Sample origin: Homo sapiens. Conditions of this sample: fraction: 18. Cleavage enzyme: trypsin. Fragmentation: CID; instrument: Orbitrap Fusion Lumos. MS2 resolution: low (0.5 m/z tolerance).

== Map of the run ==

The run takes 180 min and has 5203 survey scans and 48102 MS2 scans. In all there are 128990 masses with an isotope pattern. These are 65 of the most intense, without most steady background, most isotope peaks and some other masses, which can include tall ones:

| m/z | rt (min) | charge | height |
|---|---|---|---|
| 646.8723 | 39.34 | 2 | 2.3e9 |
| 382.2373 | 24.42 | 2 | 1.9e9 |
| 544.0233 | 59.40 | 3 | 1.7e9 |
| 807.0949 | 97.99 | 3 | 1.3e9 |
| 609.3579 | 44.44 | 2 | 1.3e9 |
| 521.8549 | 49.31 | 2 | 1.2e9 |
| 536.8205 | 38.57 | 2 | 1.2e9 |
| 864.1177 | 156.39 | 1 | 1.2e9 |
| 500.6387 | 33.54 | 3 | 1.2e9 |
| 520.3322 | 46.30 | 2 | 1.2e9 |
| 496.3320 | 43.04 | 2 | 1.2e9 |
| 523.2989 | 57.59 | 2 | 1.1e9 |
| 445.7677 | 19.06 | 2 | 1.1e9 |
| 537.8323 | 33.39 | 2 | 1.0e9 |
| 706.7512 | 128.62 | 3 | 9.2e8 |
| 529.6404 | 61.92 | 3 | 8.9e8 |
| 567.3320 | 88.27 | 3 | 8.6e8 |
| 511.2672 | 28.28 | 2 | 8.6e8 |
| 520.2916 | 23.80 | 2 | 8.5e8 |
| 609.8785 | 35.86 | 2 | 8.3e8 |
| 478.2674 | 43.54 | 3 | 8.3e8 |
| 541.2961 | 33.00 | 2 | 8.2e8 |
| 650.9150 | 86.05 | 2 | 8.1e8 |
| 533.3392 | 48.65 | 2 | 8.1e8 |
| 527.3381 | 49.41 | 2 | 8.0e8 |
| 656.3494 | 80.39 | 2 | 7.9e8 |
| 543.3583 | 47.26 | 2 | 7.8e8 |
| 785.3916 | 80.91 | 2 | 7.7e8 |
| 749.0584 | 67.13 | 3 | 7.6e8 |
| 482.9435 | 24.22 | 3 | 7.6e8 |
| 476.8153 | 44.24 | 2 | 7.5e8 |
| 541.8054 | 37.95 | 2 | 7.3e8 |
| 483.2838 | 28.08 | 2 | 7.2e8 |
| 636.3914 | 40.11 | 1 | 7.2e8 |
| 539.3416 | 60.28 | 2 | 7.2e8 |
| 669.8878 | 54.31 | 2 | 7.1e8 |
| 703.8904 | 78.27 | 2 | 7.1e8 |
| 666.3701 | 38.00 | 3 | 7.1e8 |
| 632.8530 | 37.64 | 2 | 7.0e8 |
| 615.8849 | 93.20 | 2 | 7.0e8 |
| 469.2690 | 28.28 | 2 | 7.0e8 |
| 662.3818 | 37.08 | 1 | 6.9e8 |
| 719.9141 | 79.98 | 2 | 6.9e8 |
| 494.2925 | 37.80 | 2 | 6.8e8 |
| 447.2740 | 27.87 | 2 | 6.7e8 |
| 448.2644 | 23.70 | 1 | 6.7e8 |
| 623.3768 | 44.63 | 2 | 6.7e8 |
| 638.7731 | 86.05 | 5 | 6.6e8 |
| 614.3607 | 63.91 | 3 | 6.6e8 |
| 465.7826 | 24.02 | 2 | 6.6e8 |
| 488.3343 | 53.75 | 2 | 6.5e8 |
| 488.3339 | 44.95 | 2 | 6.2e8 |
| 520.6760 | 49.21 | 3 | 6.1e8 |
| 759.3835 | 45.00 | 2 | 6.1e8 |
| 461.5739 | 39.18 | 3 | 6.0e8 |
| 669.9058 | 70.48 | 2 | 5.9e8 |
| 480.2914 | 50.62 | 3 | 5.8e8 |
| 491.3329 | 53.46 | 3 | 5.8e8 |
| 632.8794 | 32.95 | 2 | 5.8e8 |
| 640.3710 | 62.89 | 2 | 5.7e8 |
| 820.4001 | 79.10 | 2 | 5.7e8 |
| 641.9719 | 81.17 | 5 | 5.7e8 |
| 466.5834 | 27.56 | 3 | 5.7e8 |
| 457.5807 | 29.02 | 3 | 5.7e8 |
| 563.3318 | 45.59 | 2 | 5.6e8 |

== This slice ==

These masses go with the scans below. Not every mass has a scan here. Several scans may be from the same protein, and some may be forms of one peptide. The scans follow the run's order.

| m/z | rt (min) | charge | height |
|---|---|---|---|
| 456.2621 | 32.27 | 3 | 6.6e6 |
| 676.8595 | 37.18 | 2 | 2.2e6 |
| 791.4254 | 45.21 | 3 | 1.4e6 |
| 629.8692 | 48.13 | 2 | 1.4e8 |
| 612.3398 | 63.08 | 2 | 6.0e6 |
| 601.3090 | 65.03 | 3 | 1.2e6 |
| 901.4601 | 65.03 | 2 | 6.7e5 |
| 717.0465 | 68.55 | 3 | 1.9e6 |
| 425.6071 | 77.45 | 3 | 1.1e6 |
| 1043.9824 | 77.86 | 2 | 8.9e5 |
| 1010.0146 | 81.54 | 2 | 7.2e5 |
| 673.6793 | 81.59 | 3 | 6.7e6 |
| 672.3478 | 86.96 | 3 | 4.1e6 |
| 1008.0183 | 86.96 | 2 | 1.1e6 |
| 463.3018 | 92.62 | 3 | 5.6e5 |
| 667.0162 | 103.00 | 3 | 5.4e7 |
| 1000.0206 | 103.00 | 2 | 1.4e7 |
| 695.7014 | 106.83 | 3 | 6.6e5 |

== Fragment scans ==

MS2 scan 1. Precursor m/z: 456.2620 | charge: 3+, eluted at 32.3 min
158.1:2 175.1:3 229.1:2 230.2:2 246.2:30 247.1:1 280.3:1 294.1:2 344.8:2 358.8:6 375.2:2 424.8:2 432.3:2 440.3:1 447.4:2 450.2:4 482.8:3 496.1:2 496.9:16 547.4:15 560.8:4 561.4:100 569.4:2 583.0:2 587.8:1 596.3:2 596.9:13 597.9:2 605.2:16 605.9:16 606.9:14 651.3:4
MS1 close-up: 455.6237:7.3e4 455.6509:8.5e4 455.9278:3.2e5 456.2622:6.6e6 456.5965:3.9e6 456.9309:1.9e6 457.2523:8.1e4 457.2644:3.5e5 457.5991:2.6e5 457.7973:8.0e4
ID: (tmt)-K(tmt)EFEEAR
How sure: 0.99
Protein: Endoplasmic reticulum mannosyl-oligosaccharide 1,2-alpha-mannosidase (MAN1B1, Q9UKM7)
Peaks accounted for: 175.1 -> y1+, 229.1 -> y2-NH3+, 246.2 -> y2+, 358.8 -> b2++, 375.2 -> y3+, 432.3 -> b3++, 496.9 -> b4++, 561.4 -> b5++, 596.9 -> b6++, 651.3 -> y5+

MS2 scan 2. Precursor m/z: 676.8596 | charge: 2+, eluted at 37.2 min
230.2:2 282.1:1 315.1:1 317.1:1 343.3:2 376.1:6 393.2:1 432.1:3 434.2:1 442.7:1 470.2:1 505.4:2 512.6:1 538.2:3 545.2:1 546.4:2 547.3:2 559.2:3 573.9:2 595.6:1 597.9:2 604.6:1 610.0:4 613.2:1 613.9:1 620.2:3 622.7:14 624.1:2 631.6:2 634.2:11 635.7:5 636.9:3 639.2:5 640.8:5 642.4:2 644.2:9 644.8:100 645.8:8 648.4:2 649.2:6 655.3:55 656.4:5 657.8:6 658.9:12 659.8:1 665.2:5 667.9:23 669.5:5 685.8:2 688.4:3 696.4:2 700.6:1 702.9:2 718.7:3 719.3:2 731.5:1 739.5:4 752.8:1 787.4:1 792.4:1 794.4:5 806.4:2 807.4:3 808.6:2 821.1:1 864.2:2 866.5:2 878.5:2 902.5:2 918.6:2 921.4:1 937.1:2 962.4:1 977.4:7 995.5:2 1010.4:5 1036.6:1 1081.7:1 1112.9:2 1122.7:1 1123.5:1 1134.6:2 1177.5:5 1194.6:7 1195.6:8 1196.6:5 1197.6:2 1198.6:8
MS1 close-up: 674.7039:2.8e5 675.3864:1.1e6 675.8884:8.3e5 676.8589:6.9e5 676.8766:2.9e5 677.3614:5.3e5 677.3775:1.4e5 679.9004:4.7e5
ID: (tmt)-SEIC(cam)EEK(tmt)
How sure: 0.45
Protein: Meiosis-specific nuclear structural protein 1 (MNS1, Q8NEH6), if the peptide is right
Peaks accounted for: 376.1 -> y1+, 505.4 -> y2+, 559.2 -> b3+, 634.2 -> y3+, 667.9 -> parent-H2O++, 794.4 -> y4+, 977.4 -> b6+

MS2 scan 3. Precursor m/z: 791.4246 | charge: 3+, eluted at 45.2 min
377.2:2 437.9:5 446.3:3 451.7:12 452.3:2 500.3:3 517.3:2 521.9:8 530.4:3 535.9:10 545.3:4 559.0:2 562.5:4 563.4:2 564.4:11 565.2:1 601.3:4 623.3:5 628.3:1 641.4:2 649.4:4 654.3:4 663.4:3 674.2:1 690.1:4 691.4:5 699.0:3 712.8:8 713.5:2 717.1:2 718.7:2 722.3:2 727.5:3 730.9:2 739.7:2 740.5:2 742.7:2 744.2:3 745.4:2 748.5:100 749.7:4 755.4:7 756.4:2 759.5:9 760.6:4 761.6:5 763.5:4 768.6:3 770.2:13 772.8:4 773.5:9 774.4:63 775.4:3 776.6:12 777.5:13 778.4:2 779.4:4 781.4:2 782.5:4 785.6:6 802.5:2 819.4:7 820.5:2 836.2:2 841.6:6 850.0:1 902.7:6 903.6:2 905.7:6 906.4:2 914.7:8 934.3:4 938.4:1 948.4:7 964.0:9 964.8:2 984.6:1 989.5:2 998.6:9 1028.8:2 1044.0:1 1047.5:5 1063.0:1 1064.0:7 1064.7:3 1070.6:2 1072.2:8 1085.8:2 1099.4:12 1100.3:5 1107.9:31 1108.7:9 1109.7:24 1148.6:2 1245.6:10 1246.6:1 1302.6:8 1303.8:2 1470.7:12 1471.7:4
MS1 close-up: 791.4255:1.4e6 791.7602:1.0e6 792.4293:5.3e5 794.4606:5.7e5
ID: (tmt)-SEVK(tmt)PAGPTVEQQGEMAR
How sure: 0.99
Protein: Delta-1-pyrroline-5-carboxylate synthase (ALDH18A1, P54886)
Peaks accounted for: 377.2 -> y3+, 446.3 -> b2+, 451.7 -> b4++, 535.9 -> b6++, 545.3 -> b3+, 564.4 -> b7++, 623.3 -> y11++, 663.4 -> b9++, 691.4 -> y6+, 712.8 -> b10++, 777.5 -> b11++, 819.4 -> y7+, 820.5 -> y7+ isotope, 841.6 -> b12++, 902.7 -> b4+, 903.6 -> b4+ isotope, 914.7 -> y15++, 948.4 -> y8+, 964.0 -> y16++, 998.6 -> b15++, 1028.8 -> y17++, 1047.5 -> y9+, 1064.0 -> b16++, 1099.4 -> b17++, 1109.7 -> b7-H2O+, 1245.6 -> y11+, 1246.6 -> y11+ isotope, 1302.6 -> y12+, 1303.8 -> y12+ isotope, 1470.7 -> y14+, 1471.7 -> y14+ isotope

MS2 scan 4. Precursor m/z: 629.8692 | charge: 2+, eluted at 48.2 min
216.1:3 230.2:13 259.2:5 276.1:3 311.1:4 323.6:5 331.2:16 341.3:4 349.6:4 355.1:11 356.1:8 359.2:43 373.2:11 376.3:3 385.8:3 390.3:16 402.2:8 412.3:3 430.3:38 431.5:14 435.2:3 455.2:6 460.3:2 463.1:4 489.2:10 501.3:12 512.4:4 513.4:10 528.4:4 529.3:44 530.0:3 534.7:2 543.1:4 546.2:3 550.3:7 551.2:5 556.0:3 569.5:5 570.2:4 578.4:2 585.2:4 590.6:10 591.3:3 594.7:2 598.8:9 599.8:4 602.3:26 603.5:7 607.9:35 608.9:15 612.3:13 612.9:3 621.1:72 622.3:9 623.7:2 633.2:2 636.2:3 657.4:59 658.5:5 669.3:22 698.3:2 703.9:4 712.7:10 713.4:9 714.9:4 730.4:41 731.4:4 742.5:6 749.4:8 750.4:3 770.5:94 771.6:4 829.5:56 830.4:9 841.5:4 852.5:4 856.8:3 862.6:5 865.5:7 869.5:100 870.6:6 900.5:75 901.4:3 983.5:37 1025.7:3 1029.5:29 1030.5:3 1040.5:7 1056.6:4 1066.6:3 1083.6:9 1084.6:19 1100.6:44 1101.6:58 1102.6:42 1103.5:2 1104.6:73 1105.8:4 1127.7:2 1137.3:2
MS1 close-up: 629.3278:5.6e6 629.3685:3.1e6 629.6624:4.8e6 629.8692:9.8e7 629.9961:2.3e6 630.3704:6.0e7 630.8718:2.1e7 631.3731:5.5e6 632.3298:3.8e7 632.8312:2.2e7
ID: (tmt)-EAVQLVNTR
How sure: 0.99
Protein: Delta-1-pyrroline-5-carboxylate synthase (ALDH18A1, P54886)
Peaks accounted for: 259.2 -> y2-NH3+, 276.1 -> y2+, 331.2 -> a1+, 359.2 -> b1+, 373.2 -> y3-NH3+, 390.3 -> y3+, 402.2 -> a2+, 412.3 -> b2-H2O+, 430.3 -> b2+, 489.2 -> y4+, 501.3 -> a3+, 529.3 -> b3+, 602.3 -> y5+, 603.5 -> y5+ isotope, 621.1 -> parent-H2O++, 657.4 -> b4+, 658.5 -> b4+ isotope, 713.4 -> y6-NH3+, 730.4 -> y6+, 731.4 -> y6+ isotope, 742.5 -> a5+, 770.5 -> b5+, 771.6 -> b5+ isotope, 829.5 -> y7+, 830.4 -> y7+ isotope, 841.5 -> a6+, 852.5 -> b6-NH3+, 869.5 -> b6+, 870.6 -> b6+ isotope, 900.5 -> y8+, 901.4 -> y8+ isotope, 983.5 -> b7+, 1056.6 -> a8+, 1066.6 -> b8-H2O+, 1084.6 -> b8+

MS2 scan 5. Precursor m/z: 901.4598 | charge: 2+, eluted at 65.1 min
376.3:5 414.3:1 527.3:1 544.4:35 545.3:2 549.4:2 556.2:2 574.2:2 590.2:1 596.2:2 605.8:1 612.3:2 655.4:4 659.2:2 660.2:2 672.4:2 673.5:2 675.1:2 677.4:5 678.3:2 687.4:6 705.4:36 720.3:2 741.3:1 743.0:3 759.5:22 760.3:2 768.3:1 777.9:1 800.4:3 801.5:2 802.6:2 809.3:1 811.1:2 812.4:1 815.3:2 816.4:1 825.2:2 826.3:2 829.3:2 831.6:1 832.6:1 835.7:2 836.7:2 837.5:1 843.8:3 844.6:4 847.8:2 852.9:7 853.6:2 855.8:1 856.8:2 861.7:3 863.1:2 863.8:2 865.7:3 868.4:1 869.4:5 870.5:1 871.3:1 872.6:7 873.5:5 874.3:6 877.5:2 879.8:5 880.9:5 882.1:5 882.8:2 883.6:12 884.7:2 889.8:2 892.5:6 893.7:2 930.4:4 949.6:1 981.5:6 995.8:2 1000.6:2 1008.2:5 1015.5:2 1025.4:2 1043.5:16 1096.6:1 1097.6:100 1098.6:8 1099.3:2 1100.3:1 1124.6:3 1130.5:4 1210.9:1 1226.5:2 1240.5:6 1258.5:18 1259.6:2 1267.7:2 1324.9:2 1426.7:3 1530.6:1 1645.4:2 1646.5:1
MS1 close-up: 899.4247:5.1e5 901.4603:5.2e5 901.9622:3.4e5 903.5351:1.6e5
ID: MADC(cam)GGLPQISQPAK(tmt)
How sure: 0.99
Protein: Protein NDRG1 (NDRG1, Q92597)
Peaks accounted for: 376.3 -> y1+, 544.4 -> y3+, 545.3 -> y3+ isotope, 549.4 -> y8++, 574.2 -> b6-H2O+, 655.4 -> y4-NH3+, 672.4 -> y4+, 677.4 -> a7+, 687.4 -> b7-H2O+, 705.4 -> b7+, 743.0 -> y12++, 759.5 -> y5+, 760.3 -> y5+ isotope, 800.4 -> y13++, 872.6 -> y6+, 892.5 -> parent-H2O++, 930.4 -> b9+, 1043.5 -> b10+, 1097.6 -> y8+, 1098.6 -> y8+ isotope, 1130.5 -> b11+, 1240.5 -> b12-H2O+, 1258.5 -> b12+, 1259.6 -> b12+ isotope, 1426.7 -> b14+

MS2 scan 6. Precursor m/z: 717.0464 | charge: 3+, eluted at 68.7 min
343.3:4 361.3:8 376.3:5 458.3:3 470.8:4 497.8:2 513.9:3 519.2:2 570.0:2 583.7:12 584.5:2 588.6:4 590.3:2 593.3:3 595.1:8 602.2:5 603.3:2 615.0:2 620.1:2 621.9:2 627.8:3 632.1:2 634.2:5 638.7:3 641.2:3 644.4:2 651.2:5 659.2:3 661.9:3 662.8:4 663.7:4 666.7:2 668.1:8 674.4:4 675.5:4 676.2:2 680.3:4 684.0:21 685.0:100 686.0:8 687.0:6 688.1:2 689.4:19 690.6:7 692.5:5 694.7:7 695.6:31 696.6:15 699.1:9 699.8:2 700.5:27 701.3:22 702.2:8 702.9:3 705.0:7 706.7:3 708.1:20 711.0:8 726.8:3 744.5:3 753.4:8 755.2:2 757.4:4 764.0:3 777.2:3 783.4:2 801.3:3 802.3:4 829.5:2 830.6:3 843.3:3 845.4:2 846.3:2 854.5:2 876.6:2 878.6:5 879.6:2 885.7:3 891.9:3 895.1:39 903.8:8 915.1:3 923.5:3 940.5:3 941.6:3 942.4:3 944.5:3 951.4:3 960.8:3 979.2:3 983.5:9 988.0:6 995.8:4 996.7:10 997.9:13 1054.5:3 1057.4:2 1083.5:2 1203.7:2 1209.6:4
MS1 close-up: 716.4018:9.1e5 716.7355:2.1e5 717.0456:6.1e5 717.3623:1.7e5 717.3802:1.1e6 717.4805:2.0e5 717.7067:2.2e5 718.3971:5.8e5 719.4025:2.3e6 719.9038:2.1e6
ID: (tmt)-LSC(cam)PPRPEPELPADVSR
How sure: 0.98
Protein: PAK4-inhibitor INKA1 (INKA1, Q96EL1)
Peaks accounted for: 361.3 -> y3+, 583.7 -> b8++, 590.3 -> b3+, 644.4 -> y6+, 711.0 -> parent-H2O+++, 753.4 -> b11++, 757.4 -> y7+, 895.1 -> b14++, 940.5 -> b6+, 983.5 -> y9+, 1209.6 -> y11+

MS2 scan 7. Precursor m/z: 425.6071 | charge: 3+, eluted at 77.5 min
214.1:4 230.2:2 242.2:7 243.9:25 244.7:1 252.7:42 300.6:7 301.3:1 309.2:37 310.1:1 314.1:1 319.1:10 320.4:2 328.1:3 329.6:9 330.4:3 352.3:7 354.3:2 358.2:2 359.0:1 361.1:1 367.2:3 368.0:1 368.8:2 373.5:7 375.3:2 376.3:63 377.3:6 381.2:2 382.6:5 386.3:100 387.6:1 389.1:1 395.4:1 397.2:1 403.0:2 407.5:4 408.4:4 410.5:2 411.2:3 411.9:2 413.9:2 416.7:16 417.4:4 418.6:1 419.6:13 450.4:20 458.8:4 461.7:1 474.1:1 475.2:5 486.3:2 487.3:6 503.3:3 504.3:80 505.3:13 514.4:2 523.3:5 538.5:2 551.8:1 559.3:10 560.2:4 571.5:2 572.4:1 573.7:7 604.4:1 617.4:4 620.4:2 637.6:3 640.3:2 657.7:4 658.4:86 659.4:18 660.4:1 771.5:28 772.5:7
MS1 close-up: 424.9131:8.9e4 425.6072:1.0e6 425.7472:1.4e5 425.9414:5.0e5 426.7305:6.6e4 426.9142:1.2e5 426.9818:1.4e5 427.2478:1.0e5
ID: no confident match

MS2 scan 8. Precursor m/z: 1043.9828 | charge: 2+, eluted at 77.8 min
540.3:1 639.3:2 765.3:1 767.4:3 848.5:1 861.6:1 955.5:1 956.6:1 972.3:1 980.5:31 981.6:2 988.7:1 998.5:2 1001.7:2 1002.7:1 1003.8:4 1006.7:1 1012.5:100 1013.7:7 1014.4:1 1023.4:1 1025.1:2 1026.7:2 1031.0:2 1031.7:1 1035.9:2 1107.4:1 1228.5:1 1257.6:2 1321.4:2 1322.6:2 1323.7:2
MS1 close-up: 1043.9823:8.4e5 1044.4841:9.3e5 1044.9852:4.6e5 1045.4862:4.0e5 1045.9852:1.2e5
ID: (tmt)-YFVQGMGYM(ox)PSASM(ox)TR
How sure: 0.85
Alternative assignments: (tmt)-YFVQGM(ox)GYMPSASM(ox)TR - 0.05
Protein: Protein NDRG1 (NDRG1, Q92597)
Peaks accounted for (best match): 765.3 -> y7+, 767.4 -> b4+, 1012.5 -> b7+

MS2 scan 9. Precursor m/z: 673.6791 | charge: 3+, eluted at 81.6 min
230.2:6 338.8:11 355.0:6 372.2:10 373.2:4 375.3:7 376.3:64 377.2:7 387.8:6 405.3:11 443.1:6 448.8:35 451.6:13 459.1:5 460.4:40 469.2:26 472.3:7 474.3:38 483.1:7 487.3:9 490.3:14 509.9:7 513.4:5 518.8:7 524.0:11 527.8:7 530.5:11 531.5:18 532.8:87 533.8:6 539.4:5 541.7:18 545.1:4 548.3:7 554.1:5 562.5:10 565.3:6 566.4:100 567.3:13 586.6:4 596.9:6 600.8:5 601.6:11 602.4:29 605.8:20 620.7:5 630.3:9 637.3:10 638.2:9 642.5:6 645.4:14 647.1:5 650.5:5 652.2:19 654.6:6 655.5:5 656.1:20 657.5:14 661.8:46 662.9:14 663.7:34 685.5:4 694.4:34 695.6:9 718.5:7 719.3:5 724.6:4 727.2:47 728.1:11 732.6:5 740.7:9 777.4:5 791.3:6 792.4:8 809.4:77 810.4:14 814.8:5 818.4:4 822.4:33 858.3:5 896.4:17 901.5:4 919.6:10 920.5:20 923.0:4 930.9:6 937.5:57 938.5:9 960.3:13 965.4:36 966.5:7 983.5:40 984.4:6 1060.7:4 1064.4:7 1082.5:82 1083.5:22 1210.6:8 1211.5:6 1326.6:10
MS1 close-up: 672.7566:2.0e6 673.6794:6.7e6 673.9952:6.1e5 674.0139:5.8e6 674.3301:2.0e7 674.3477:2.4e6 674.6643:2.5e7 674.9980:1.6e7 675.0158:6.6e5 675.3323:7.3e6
ID: (tmt)-FIM(ox)GDSSVQDQW(kyn)K(tmt)
How sure: 0.90
Protein: Tyrosine-protein phosphatase non-receptor type 1 (PTPN1, P18031)
Peaks accounted for: 376.3 -> y1+, 405.3 -> y4++ or b5++, 448.8 -> b6++, 469.2 -> y5++, 490.3 -> b2+, 518.8 -> y6++, 532.8 -> b8-H2O++, 541.7 -> b8++, 548.3 -> y2-H2O+, 562.5 -> y7++, 566.4 -> y2+, 567.3 -> y2+ isotope, 605.8 -> y8++ or b9++, 637.3 -> b3+, 663.7 -> y9++ or b10++, 694.4 -> y3+ or b4+, 727.2 -> b11++, 792.4 -> y4-NH3+ or b5-NH3+, 809.4 -> y4+ or b5+, 896.4 -> b6+, 920.5 -> y5-NH3+, 937.5 -> y5+, 938.5 -> y5+ isotope, 965.4 -> b7-H2O+, 966.5 -> b7-H2O+ isotope, 983.5 -> b7+, 984.4 -> b7+ isotope, 1082.5 -> b8+, 1083.5 -> b8+ isotope

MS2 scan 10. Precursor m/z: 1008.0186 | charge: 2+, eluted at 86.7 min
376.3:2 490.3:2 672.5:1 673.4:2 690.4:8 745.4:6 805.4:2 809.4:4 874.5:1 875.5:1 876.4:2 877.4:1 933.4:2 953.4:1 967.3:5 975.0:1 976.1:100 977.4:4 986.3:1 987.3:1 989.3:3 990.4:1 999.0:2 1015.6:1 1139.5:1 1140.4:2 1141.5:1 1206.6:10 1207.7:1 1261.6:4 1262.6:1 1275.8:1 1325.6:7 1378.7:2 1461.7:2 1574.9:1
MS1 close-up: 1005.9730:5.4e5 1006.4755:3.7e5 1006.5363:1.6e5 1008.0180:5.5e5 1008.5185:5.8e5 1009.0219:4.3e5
ID: (tmt)-FIM(ox)GDSSVQDQWK(tmt)
How sure: 0.99
Protein: Tyrosine-protein phosphatase non-receptor type 1 (PTPN1, P18031)
Peaks accounted for: 490.3 -> b2+, 690.4 -> y3+, 809.4 -> b5+, 933.4 -> y5+, 1206.6 -> y8+, 1207.7 -> y8+ isotope, 1325.6 -> b10+

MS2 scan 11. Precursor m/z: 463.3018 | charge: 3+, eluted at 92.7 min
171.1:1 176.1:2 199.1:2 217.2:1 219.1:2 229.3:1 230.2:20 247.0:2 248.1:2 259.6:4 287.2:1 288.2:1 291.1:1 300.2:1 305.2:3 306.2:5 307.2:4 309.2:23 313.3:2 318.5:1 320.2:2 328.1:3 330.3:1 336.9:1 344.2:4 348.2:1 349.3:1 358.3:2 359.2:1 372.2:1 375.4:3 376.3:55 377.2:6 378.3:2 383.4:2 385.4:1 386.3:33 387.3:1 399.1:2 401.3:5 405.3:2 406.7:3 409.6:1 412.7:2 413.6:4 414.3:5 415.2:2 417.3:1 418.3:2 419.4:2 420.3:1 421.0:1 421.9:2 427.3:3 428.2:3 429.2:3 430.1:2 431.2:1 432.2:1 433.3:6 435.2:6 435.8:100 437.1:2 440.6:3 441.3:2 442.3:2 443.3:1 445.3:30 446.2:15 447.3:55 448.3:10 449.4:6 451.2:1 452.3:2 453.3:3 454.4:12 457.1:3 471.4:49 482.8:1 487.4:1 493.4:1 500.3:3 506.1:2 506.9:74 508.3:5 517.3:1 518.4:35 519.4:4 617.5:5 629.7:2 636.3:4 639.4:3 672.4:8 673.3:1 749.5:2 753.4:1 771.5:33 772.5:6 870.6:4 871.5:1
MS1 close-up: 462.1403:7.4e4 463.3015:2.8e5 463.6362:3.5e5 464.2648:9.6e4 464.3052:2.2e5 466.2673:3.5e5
ID: (tmt)-IVTLDVAAK(tmt)
How sure: 0.98
Protein: Transcription factor E2F7 (E2F7, Q96AV8)
Peaks accounted for: 309.2 -> y4++, 376.3 -> y1+, 386.3 -> b5++, 435.8 -> b6++, 447.3 -> y2+, 448.3 -> y2+ isotope, 471.4 -> b7++, 500.3 -> y3-H2O+, 506.9 -> b8++, 518.4 -> y3+, 519.4 -> y3+ isotope, 617.5 -> y4+, 771.5 -> b5+, 772.5 -> b5+ isotope, 870.6 -> b6+, 871.5 -> b6+ isotope

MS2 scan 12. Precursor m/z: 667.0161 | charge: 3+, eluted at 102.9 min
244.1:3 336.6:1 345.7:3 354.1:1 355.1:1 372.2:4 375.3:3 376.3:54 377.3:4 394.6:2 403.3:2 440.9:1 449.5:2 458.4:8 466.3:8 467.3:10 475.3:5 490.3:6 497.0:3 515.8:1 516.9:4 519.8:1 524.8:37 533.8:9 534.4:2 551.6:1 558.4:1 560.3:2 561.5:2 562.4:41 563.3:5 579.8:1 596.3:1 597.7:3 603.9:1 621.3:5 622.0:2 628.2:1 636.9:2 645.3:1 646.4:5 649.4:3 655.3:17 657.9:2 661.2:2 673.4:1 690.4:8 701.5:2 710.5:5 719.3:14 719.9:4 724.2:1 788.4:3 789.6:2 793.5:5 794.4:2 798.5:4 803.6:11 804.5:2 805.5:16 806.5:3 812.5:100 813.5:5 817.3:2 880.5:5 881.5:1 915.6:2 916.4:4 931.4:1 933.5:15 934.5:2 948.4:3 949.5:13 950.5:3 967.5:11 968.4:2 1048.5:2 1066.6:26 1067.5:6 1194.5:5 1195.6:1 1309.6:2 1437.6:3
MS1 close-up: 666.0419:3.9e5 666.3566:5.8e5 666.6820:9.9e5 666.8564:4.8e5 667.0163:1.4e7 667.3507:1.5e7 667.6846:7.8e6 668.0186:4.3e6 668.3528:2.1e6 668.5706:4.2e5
Compared with scan 10, the neutral mass is about 16.00 Da lighter. Recurring here: that scan's b2+ and y5+. Shifted by that mass: that scan's b5+ to 793.5, b10+ to 1309.6.
ID: (tmt)-FIMGDSSVQDQWK(tmt)
How sure: 0.99
Protein: Tyrosine-protein phosphatase non-receptor type 1 (PTPN1, P18031)
Peaks accounted for: 345.7 -> y3++, 376.3 -> y1+, 377.3 -> b1+, 458.4 -> y5-H2O++, 467.3 -> y5++, 475.3 -> b7-H2O++, 490.3 -> b2+, 516.9 -> y6++, 524.8 -> b8-H2O++, 533.8 -> b8++, 562.4 -> y2+, 563.3 -> y2+ isotope, 621.3 -> b3+, 646.4 -> b10-H2O++, 655.3 -> b10++, 710.5 -> b11-H2O++, 719.3 -> b11++, 788.4 -> y4-NH3+, 793.5 -> b5+, 794.4 -> b5+ isotope, 803.6 -> b12-H2O++ or y12-NH3++, 805.5 -> y4+, 806.5 -> y4+ isotope, 880.5 -> b6+, 881.5 -> b6+ isotope, 916.4 -> y5-NH3+, 933.5 -> y5+, 934.5 -> y5+ isotope, 949.5 -> b7-H2O+, 950.5 -> b7-H2O+ isotope, 967.5 -> b7+, 968.4 -> b7+ isotope, 1048.5 -> b8-H2O+, 1066.6 -> b8+, 1067.5 -> b8+ isotope, 1194.5 -> b9+, 1195.6 -> b9+ isotope, 1309.6 -> b10+, 1437.6 -> b11+

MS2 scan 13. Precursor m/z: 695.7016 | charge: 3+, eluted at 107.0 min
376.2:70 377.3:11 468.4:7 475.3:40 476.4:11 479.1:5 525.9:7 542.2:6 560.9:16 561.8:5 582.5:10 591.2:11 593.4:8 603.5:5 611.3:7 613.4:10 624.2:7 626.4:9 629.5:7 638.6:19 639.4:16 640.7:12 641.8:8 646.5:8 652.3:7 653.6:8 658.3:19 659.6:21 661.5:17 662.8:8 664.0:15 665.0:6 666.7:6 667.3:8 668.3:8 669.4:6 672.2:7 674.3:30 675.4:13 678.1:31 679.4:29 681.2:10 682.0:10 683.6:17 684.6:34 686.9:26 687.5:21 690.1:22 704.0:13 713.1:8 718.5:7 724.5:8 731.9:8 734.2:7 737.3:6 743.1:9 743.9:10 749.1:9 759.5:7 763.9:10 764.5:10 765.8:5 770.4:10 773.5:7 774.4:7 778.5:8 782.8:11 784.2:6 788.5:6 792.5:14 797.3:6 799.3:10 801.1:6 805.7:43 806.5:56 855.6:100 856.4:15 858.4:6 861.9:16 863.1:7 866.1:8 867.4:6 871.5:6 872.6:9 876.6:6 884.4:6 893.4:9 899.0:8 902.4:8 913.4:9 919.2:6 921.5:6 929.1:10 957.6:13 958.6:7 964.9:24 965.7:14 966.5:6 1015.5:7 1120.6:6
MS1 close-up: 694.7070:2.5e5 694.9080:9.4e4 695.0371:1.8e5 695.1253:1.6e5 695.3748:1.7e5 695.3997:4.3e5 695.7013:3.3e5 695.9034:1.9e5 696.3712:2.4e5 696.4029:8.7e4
ID: (tmt)-VM(ox)DVPGLYC(cam)SGWVK(tmt)
How sure: 0.99
Protein: Isoform 3 of NADPH:adrenodoxin oxidoreductase, mitochondrial (FDXR, P22570-3) (or a close relative)
Peaks accounted for: 376.2 -> y1+, 377.3 -> y1+ isotope, 475.3 -> y2+, 560.9 -> b8++, 591.2 -> b3+, 661.5 -> y3+, 684.6 -> b10++, 718.5 -> y4+, 805.7 -> y5+ or y12++, 855.6 -> b13++, 957.6 -> b7+, 958.6 -> b7+ isotope, 1120.6 -> b8+

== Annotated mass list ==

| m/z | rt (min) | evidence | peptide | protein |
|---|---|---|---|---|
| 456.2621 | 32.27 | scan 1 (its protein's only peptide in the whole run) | (tmt)-K(tmt)EFEEAR | MAN1B1 (rests on one peptide) |
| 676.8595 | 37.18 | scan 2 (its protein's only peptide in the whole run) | (tmt)-SEIC(cam)EEK(tmt) (only a guess) | MNS1, if the peptide is right (rests on one peptide) |
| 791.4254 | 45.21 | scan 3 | (tmt)-SEVK(tmt)PAGPTVEQQGEMAR | ALDH18A1 |
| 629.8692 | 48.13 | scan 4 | (tmt)-EAVQLVNTR | ALDH18A1 |
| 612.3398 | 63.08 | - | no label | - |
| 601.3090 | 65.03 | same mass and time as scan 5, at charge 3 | MADC(cam)GGLPQISQPAK(tmt) | NDRG1 |
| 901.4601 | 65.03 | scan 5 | MADC(cam)GGLPQISQPAK(tmt) | NDRG1 |
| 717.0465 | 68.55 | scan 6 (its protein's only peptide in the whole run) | (tmt)-LSC(cam)PPRPEPELPADVSR | INKA1 (rests on one peptide) |
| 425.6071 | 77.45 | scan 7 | no label | - |
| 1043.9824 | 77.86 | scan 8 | (tmt)-YFVQGMGYM(ox)PSASM(ox)TR (site uncertain) | NDRG1 |
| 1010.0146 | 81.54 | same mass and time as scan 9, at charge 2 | (tmt)-FIM(ox)GDSSVQDQW(kyn)K(tmt) | PTPN1 |
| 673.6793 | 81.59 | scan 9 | (tmt)-FIM(ox)GDSSVQDQW(kyn)K(tmt) | PTPN1 |
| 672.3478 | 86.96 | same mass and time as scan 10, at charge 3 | (tmt)-FIM(ox)GDSSVQDQWK(tmt) | PTPN1 |
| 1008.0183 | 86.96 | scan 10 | (tmt)-FIM(ox)GDSSVQDQWK(tmt) | PTPN1 |
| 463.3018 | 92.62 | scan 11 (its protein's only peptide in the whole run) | (tmt)-IVTLDVAAK(tmt) | E2F7 (rests on one peptide) |
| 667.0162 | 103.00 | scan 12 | (tmt)-FIMGDSSVQDQWK(tmt) | PTPN1 |
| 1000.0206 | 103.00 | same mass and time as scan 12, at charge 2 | (tmt)-FIMGDSSVQDQWK(tmt) | PTPN1 |
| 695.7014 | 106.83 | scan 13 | (tmt)-VM(ox)DVPGLYC(cam)SGWVK(tmt) | FDXR (or a close relative) |

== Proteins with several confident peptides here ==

- Scans 3 and 4: 2 peptides of Delta-1-pyrroline-5-carboxylate synthase (ALDH18A1, P54886). These scans cover residues 354-371 and 531-539 of its 795 residues.
- Scans 5 and 8: 2 peptides of Protein NDRG1 (NDRG1, Q92597). These scans cover residues 286-300 and 307-322 of its 394 residues.